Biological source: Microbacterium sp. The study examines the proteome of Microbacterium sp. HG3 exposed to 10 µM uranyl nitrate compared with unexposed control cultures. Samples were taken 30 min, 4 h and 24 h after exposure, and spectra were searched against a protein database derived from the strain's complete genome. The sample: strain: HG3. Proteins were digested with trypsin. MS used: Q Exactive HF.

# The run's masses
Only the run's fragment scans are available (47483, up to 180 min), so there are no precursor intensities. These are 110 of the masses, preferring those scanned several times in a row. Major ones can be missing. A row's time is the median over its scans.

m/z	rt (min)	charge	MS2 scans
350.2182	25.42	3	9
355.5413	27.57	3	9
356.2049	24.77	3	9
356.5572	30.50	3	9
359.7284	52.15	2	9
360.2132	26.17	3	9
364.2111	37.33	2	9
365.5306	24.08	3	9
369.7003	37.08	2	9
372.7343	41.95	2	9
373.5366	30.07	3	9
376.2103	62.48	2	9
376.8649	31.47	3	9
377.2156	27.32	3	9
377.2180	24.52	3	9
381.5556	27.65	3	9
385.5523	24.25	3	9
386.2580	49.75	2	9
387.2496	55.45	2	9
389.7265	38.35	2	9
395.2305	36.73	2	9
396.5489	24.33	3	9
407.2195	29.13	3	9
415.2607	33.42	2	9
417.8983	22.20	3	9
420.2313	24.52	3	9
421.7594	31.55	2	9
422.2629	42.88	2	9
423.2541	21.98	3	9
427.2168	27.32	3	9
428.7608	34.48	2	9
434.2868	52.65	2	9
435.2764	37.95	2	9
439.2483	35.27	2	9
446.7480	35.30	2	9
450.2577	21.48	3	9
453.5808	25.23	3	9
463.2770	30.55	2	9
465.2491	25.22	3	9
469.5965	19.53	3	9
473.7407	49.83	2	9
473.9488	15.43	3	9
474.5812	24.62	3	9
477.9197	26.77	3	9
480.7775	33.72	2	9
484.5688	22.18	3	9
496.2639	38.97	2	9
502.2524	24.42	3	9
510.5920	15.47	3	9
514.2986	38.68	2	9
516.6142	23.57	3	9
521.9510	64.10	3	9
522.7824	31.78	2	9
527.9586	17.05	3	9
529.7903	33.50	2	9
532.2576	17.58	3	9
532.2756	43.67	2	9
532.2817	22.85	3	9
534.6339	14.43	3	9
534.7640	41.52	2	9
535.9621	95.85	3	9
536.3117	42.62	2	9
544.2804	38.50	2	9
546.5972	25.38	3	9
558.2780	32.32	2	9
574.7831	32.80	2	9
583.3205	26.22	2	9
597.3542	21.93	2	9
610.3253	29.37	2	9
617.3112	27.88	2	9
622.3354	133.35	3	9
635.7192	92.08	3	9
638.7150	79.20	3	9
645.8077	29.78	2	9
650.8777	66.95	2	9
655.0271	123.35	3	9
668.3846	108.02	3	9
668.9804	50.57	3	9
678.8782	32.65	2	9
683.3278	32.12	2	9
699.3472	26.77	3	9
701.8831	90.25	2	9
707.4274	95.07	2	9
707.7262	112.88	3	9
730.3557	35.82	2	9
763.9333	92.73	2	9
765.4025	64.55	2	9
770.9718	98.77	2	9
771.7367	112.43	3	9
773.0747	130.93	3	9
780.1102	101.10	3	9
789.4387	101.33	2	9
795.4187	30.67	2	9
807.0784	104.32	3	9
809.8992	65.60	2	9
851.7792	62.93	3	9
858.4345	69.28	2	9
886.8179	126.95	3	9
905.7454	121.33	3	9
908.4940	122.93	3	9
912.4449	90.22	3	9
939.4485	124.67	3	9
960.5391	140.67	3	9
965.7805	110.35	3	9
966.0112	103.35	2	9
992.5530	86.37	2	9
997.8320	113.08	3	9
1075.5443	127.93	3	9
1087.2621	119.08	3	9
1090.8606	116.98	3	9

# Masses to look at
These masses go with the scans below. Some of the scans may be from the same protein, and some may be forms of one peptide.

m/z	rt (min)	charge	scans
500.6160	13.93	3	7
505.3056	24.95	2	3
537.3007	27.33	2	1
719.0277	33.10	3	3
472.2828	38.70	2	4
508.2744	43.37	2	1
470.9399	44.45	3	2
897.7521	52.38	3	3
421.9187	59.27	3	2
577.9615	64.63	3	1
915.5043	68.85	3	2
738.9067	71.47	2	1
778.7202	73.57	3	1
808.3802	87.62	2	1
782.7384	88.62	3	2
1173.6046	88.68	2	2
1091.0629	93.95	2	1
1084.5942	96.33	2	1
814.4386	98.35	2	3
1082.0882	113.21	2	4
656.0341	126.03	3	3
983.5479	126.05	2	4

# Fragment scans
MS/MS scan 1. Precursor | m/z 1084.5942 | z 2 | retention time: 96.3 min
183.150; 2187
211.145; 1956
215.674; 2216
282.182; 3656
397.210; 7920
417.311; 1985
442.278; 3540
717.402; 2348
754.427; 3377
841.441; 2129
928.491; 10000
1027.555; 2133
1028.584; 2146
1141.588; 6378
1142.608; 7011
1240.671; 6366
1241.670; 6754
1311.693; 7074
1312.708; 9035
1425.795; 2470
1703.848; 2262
Sequence: LAPLADYLAVNVSSPNTPGLR
How sure: 90%
Fragment annotation: y4 442.278, y7 754.427, y8 841.441, y9 928.491, y10 1027.555, y11 1141.588, y13 1311.693, b3 282.182, b12 1240.671, int. PL-CO 183.150, int. PL 211.145, int. PLAD 397.210, b12 iso1 1241.670, y13 iso1 1312.708

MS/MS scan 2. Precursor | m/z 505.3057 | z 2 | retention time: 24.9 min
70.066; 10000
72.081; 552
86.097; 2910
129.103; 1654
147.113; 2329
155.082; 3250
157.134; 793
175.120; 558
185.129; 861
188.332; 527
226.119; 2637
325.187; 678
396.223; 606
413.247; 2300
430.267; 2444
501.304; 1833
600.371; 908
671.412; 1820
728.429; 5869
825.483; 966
Sequence: LAPGAVAPSVK
How sure: 99%
Fragment annotation: y1 147.113, y4 430.267, y5 501.304, y6 600.371, y7 671.412, y8 728.429, y9 825.483, y9(2+) 413.247, b2 185.129, y1-H2O 129.103, a2 157.134, int. PG 155.082, int. APG 226.119, int. PGAV 325.187, int. PGAVA 396.223, imm. P 70.066, imm. V 72.081, imm. L/I 86.097

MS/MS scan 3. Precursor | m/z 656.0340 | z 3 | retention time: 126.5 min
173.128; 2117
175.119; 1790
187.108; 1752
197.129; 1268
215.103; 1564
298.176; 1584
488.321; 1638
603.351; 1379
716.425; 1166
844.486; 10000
Sequence: VDPVTPIAETVGALDTLVR
How sure: 90%
Fragment annotation: y1 175.119, y4 488.321, y5 603.351, y6 716.425, y8 844.486, b2 215.103, a2 187.108, int. PV 197.129, int. PVT 298.176

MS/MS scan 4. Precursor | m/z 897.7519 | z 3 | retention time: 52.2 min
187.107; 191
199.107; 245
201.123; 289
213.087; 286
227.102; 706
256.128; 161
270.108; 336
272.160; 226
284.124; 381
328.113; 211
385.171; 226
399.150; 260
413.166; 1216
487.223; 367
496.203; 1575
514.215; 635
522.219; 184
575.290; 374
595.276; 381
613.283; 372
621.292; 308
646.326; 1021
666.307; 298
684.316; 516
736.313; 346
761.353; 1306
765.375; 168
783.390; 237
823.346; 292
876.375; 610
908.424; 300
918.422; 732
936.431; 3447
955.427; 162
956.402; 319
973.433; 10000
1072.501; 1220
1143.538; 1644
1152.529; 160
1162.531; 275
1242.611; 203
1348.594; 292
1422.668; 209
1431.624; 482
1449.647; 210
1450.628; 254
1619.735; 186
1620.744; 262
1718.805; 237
Sequence: KYDDVDSIPEGETVAVPDDASNQAR
How sure: 99%
Fragment annotation: y5 575.290, y6 646.326, y7 761.353, y8 876.375, y9 973.433, y9(2+) 487.223, y10 1072.501, y11 1143.538, y12 1242.611, y15(2+) 765.375, b4 522.219, b5 621.292, b6 736.313, b7 823.346, b8 936.431, b10 1162.531, b12 1348.594, b13 1449.647, b15 1619.735, b16 1718.805, b17(2+) 908.424, y9-H2O 955.427, y9-NH3 956.402, y12-NH3(2+) 613.283, b8-H2O 918.422, b13-H2O 1431.624, int. PE-CO 199.107, int. SI 201.123, int. PD 213.087, int. PE 227.102, int. TVA 272.160, int. PEG 284.124, int. PDD 328.113, int. PDDA 399.150, int. PEGE 413.166, int. PEGET 514.215, b15 iso1 1620.744

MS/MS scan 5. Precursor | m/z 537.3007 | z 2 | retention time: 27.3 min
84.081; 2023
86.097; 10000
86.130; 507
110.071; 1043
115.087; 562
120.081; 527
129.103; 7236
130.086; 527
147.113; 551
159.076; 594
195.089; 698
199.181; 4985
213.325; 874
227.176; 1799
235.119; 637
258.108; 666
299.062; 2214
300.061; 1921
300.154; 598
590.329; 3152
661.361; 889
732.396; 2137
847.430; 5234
Sequence: LLDAAGGTTVR
How sure: 90%
Fragment annotation: y6 590.329, y7 661.361, y8 732.396, y9 847.430, b2 227.176, a2 199.181, int. GT 159.076, int. DAA 258.108, int. LDA 300.154, imm. L/I 86.097

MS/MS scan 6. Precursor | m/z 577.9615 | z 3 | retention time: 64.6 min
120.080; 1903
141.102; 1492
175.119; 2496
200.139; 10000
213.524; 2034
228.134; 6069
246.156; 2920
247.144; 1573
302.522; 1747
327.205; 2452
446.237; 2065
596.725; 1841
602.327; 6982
Sequence: NIVFVNDADAAGVAEAR
How sure: 90%
Fragment annotation: y1 175.119, y2 246.156, y4 446.237, y6 602.327, b2 228.134, b3 327.205, a2 200.139, int. VF 247.144, imm. F 120.080

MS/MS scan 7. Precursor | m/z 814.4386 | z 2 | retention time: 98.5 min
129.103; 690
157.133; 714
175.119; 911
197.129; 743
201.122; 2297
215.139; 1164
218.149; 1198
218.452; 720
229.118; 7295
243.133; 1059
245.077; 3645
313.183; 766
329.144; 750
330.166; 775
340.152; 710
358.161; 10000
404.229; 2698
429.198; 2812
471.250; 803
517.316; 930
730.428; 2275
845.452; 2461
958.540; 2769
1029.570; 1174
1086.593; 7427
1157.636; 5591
Sequence: IDELAGAIDVNLWAK
How sure: 99%
Fragment annotation: y2 218.149, y3 404.229, y4 517.316, y6 730.428, y7 845.452, y8 958.540, y9 1029.570, y10 1086.593, y11 1157.636, b2 229.118, b3 358.161, b4 471.250, y1-H2O 129.103, b3-H2O 340.152, a2 201.122, a3 330.166, int. EL-CO 215.139, int. EL 243.133, int. DE 245.077, int. DVN 329.144, int. DELA 429.198

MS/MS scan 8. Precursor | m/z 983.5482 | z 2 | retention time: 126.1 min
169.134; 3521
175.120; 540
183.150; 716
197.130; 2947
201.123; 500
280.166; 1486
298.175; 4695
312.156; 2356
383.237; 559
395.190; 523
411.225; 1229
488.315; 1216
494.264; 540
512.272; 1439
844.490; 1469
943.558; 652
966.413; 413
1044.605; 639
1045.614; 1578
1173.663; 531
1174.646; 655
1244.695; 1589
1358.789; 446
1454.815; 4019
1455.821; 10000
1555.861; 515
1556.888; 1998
The same neutral mass as scan 3, at another charge and at about the same time. The peaks in common include scan 3's y1, y4 and y8.
Sequence: VDPVTPIAETVGALDTLVR
How sure: 98%
Fragment annotation: y1 175.120, y4 488.315, y8 844.490, y9 943.558, y10 1044.605, y12 1244.695, y14 1454.815, y15 1555.861, b3 312.156, b4 411.225, b5 512.272, b5-H2O 494.264, int. PVT-H2O 280.166, int. PVT 298.175

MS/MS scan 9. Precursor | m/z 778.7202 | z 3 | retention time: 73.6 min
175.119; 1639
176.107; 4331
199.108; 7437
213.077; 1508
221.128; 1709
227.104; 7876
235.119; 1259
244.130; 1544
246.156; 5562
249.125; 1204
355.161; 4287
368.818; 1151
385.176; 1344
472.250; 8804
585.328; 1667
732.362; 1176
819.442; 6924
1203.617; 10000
Sequence: FTPEQGWATLPTGEPHLPEAR
How sure: 90%
Fragment annotation: y1 175.119, y2 246.156, y4 472.250, y5 585.328, y7 819.442, y11 1203.617, b2 249.125, a2 221.128, int. TP 199.108, int. PE 227.104, int. PH 235.119, int. PEQ 355.161

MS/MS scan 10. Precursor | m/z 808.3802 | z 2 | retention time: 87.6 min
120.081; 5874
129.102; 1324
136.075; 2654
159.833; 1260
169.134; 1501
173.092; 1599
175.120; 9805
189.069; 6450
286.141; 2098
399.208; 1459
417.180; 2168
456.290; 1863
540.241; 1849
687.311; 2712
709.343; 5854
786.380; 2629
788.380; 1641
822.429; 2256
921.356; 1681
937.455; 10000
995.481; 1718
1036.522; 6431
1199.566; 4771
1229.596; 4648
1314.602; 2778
Sequence: MGLDYVDIFYSHR
How sure: 99%
Fragment annotation: y1 175.120, y3 399.208, y5 709.343, y6 822.429, y7 937.455, y8 1036.522, y9 1199.566, y10 1314.602, b2 189.069, b4 417.180, int. GLD 286.141, imm. F 120.081, imm. Y 136.075

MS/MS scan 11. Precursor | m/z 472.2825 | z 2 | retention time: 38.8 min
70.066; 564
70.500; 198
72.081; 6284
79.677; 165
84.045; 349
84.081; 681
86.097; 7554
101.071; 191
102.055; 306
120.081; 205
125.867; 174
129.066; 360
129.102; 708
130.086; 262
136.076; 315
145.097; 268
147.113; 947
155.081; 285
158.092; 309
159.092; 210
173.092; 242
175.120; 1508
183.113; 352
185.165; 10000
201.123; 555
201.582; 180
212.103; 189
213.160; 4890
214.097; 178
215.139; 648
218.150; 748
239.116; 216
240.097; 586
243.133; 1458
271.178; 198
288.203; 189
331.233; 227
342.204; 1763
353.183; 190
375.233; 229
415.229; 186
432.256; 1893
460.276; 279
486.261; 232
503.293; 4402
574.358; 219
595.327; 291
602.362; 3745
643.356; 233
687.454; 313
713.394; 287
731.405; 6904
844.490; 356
Sequence: VLEVAGSLR
How sure: 99%
Fragment annotation: y1 175.120, y2 288.203, y3 375.233, y4 432.256, y5 503.293, y6 602.362, y7 731.405, y8 844.490, b2 213.160, b3 342.204, y1-NH3 158.092, y2-NH3 271.178, y4-NH3 415.229, y7-H2O 713.394, a2 185.165, int. AG-CO 101.071, int. AG 129.066, int. SL-H2O 183.113, int. SL 201.123, int. LE-CO 215.139, int. LE 243.133, imm. V 72.081, imm. E-H2O 84.045, imm. L/I 86.097, imm. E 102.055

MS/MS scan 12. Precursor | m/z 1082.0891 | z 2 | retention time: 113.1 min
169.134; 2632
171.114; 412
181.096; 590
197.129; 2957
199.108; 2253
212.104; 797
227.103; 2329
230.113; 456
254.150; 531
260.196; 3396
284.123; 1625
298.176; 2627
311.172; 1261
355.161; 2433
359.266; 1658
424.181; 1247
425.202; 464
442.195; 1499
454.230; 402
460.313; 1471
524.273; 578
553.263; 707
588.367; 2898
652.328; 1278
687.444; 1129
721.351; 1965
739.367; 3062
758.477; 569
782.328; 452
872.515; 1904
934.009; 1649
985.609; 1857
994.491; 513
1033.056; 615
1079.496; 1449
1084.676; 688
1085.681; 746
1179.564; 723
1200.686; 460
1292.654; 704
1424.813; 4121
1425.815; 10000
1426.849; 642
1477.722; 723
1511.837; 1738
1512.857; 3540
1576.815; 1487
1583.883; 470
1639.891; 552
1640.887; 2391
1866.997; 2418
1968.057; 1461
Sequence: VPTPEGASPQDVLNAVQTVLK
How sure: 99%
Fragment annotation: y2 260.196, y3 359.266, y4 460.313, y5 588.367, y6 687.444, y7 758.477, y8 872.515, y9 985.609, y10 1084.676, y13 1424.813, y14 1511.837, y16 1639.891, b2 197.129, b3 298.176, b5 524.273, b7 652.328, b8 739.367, b11 1079.496, b8-H2O 721.351, a2 169.134, int. AV 171.114, int. PT-H2O 181.096, int. PT 199.108, int. QT-H2O 212.104, int. PE 227.103, int. QT 230.113, int. PEG 284.123, int. PEGA 355.161, int. PTPE 425.202, int. PEGAS 442.195, int. PTPEGA 553.263, y10 iso1 1085.681

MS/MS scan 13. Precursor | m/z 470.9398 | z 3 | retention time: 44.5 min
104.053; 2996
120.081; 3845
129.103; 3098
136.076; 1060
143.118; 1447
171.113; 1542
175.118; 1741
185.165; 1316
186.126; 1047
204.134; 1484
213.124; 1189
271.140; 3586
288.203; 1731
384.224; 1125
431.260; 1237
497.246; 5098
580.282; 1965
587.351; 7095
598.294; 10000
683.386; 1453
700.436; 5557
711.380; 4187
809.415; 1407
Sequence: RGAPDTIIGVNIGK
How sure: 90%
Fragment annotation: y2 204.134, y4 431.260, y6 587.351, y7 700.436, b5 497.246, b6 598.294, b7 711.380, y1-H2O 129.103, b6-H2O 580.282, a7 683.386, int. IG-CO 143.118, int. IG 171.113, int. GVN 271.140, int. IGVN 384.224

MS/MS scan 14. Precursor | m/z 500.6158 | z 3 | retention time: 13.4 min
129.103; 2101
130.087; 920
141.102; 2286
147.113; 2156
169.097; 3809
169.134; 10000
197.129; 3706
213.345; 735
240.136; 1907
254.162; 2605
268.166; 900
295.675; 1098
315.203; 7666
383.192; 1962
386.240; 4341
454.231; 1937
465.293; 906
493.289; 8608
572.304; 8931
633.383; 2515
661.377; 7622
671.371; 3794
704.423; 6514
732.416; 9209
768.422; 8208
Sequence: PRPAAPAAPVADAPAK
How sure: 99%
Fragment annotation: y1 147.113, y3 315.203, y4 386.240, y6 572.304, y7 671.371, y8 768.422, b2 254.162, b5 493.289, b6(2+) 295.675, b7 661.377, b8 732.416, y1-H2O 129.103, y1-NH3 130.087, a5 465.293, a7 633.383, a8 704.423, int. PA-CO 141.102, int. PA 169.097, int. PV-CO 169.134, int. PV 197.129, int. PAA 240.136, int. APV 268.166, int. PVAD 383.192, int. PVADA 454.231

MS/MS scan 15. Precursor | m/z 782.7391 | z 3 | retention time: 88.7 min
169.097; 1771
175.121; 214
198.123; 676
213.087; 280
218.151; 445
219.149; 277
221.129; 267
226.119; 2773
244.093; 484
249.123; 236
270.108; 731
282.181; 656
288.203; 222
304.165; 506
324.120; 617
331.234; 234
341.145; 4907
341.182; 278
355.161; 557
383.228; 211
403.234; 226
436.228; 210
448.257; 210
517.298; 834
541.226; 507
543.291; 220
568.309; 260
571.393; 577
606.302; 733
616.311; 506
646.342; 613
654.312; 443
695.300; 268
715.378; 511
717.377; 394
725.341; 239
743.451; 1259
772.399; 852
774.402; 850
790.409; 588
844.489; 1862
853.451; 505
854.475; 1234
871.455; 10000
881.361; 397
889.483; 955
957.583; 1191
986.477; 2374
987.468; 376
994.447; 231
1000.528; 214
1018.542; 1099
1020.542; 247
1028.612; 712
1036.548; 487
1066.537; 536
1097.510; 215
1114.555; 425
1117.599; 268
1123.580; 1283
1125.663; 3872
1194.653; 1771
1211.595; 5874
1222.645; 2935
Sequence: FTGGIGTVGVFVPQDPGAEGELAK
How sure: 99%
Fragment annotation: y2 218.151, y3 331.234, y5 517.298, y6 646.342, y7 717.377, y8 774.402, y9 871.455, y9(2+) 436.228, y10 986.477, y11 1114.555, y12 1211.595, y12(2+) 606.302, b2 249.123, b9 790.409, b10 889.483, b11 1036.548, y9-H2O 853.451, y11-NH3 1097.510, b7-H2O 616.311, b8-H2O 715.378, b9-H2O 772.399, b11-H2O 1018.542, b12-H2O 1117.599, a2 221.129, int. PQ-CO 198.123, int. DP 213.087, int. PQ 226.119, int. QD 244.093, int. DPG 270.108, int. GVF 304.165, int. PQD 341.145, int. PGAE 355.161, int. VGVF 403.234, int. PGAEGE 541.226
Apparently also in the isolation window: TTPVRDALPDGVPALTGDVLAIR (3+), giving y1 175.121, y2 288.203, y5 571.393, y8 844.489, b8 854.475, y10 1028.612, b11 1123.580, y11 1125.663, b12 1222.645

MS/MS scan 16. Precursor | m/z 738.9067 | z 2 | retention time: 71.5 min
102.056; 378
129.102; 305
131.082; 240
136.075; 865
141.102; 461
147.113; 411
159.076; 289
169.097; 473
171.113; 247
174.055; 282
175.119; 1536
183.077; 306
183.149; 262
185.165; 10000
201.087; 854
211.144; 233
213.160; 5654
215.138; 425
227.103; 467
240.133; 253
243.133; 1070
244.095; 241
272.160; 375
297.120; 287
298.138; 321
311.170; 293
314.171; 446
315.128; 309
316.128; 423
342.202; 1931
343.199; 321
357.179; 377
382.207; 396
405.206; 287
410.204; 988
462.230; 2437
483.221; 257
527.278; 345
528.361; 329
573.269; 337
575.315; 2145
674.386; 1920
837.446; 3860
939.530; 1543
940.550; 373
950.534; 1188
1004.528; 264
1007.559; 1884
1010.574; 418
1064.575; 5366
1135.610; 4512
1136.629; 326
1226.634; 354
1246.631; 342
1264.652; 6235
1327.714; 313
Sequence: VIEAGGLYVLGTER
How sure: 99%
Fragment annotation: y1 175.119, y3 405.206, y4 462.230, y5 575.315, y6 674.386, y7 837.446, y8 950.534, y9 1007.559, y10 1064.575, y11 1135.610, y12 1264.652, b2 213.160, b3 342.202, b6 527.278, y12-H2O 1246.631, a2 185.165, int. GT-CO 131.082, int. GT 159.076, int. GL 171.113, int. EA-H2O 183.077, int. EA 201.087, int. IE-CO 215.138, int. IE 243.133, int. LGT 272.160, int. IEA 314.171, int. EAGG 315.128, imm. E 102.056, imm. Y 136.075

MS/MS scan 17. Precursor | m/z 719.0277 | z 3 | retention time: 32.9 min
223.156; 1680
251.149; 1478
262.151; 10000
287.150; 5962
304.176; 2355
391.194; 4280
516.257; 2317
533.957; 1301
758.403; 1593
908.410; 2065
Sequence: FRPDVPELHRPYAADESR
How sure: 90%
Fragment annotation: y2 262.151, y3 391.194, y8 908.410, b2 304.176, b4 516.257, b2-NH3 287.150, int. LH-CO 223.156, int. LH 251.149

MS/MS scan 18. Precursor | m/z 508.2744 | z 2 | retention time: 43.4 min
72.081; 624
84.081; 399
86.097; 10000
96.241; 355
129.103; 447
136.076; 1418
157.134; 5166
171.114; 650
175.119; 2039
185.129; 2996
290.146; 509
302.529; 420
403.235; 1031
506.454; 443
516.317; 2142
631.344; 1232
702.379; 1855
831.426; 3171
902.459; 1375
Sequence: LAEADLIDR
How sure: 99%
Fragment annotation: y1 175.119, y2 290.146, y3 403.235, y4 516.317, y5 631.344, y6 702.379, y7 831.426, y8 902.459, b2 185.129, a2 157.134, imm. L/I 86.097

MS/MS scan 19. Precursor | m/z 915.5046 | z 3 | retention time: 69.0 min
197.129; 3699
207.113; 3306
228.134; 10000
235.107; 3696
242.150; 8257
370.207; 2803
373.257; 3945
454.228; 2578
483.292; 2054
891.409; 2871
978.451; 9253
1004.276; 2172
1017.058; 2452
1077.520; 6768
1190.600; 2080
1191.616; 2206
Sequence: AAVQLTEPVVTATAPIPSEARPGDVVR
How sure: 60%
Fragment annotation: y3 373.257, b3 242.150, b4 370.207, b5 483.292

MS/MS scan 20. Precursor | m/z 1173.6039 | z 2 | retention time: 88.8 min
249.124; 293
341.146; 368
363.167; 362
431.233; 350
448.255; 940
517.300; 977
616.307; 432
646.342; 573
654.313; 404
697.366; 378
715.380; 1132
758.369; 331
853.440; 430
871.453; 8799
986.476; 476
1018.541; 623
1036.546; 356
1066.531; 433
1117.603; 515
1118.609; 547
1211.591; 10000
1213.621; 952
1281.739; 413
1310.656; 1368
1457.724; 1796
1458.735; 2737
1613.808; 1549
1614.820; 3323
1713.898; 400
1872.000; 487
The same neutral mass as scan 15, in a different charge state and at about the same time. Recurring here: that scan's b2, b11, y5, y6, y9, y10 and y12.
Sequence: FTGGIGTVGVFVPQDPGAEGELAK
How sure: 90%
Fragment annotation: y5 517.300, y6 646.342, y9 871.453, y10 986.476, y12 1211.591, y13 1310.656, y14 1457.724, y16 1613.808, b2 249.124, b4 363.167, b11 1036.546, y9-H2O 853.440, b7-H2O 616.307, b8-H2O 715.380, b11-H2O 1018.541, b12-H2O 1117.603, b15-NH3 1458.735, int. PQD 341.146, b12-H2O iso1 1118.609

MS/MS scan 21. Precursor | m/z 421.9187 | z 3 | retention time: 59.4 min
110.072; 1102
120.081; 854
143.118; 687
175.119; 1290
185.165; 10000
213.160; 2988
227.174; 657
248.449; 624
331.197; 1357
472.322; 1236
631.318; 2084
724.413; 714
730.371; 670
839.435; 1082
Sequence: VLLVDDHALLR
How sure: 99%
Fragment annotation: y1 175.119, y4 472.322, y6 724.413, y7 839.435, b2 213.160, a2 185.165, int. LL 227.174, imm. H 110.072

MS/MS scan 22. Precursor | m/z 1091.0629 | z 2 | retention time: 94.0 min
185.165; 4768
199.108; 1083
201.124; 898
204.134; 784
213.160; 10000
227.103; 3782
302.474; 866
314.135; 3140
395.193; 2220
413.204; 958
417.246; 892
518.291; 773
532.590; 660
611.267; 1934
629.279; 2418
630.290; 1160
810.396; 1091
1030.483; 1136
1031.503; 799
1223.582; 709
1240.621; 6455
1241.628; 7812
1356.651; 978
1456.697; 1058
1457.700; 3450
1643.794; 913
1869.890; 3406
Sequence: none found

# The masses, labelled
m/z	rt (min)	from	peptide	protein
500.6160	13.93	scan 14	PRPAAPAAPVADAPAK	-
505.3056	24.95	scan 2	LAPGAVAPSVK	-
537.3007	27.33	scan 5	LLDAAGGTTVR	-
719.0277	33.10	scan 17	FRPDVPELHRPYAADESR	mgrA
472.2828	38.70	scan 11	VLEVAGSLR	-
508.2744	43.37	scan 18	LAEADLIDR	-
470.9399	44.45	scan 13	RGAPDTIIGVNIGK	pyrD
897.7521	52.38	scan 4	KYDDVDSIPEGETVAVPDDASNQAR	MetQ/NlpA family ABC transporter substrate-binding protein (A0ACD4B9F6)
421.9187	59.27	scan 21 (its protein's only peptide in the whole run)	VLLVDDHALLR	DNA-binding response regulator (A0A4Y4B6G1) (rests on one peptide)
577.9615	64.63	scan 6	NIVFVNDADAAGVAEAR	ROK family protein (A0AAD3X4Z5)
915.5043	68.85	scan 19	AAVQLTEPVVTATAPIPSEARPGDVVR (uncertain)	-
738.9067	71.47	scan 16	VIEAGGLYVLGTER	-
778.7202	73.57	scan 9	FTPEQGWATLPTGEPHLPEAR	-
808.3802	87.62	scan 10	MGLDYVDIFYSHR	mgrA
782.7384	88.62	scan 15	FTGGIGTVGVFVPQDPGAEGELAK	-
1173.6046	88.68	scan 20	FTGGIGTVGVFVPQDPGAEGELAK	-
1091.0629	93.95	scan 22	unknown	-
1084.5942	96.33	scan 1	LAPLADYLAVNVSSPNTPGLR	pyrD
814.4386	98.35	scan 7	IDELAGAIDVNLWAK	mgrA
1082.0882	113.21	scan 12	VPTPEGASPQDVLNAVQTVLK	ROK family protein (A0AAD3X4Z5)
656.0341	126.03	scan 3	VDPVTPIAETVGALDTLVR	mgrA
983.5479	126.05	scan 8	VDPVTPIAETVGALDTLVR	mgrA

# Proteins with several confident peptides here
- Scans 1 and 13: 2 peptides of Dihydroorotate dehydrogenase (quinone) (pyrD, A0AAD3X5C2, Microbacterium maritypicum). These scans cover residues 135-148 and 168-188 of its 345 residues.
- Scans 3, 7, 8, 10 and 17: 4 peptides of L-glyceraldehyde 3-phosphate reductase (mgrA, A0AAJ5SLN0, Microbacterium maritypicum). These scans cover residues 7-24, 142-173 and 337-351 of its 355 residues.
- Scans 6 and 12: 2 peptides of ROK family protein (F6W70_09005, A0AAD3X4Z5, Microbacterium maritypicum). These scans cover residues 33-53 and 103-119 of its 248 residues.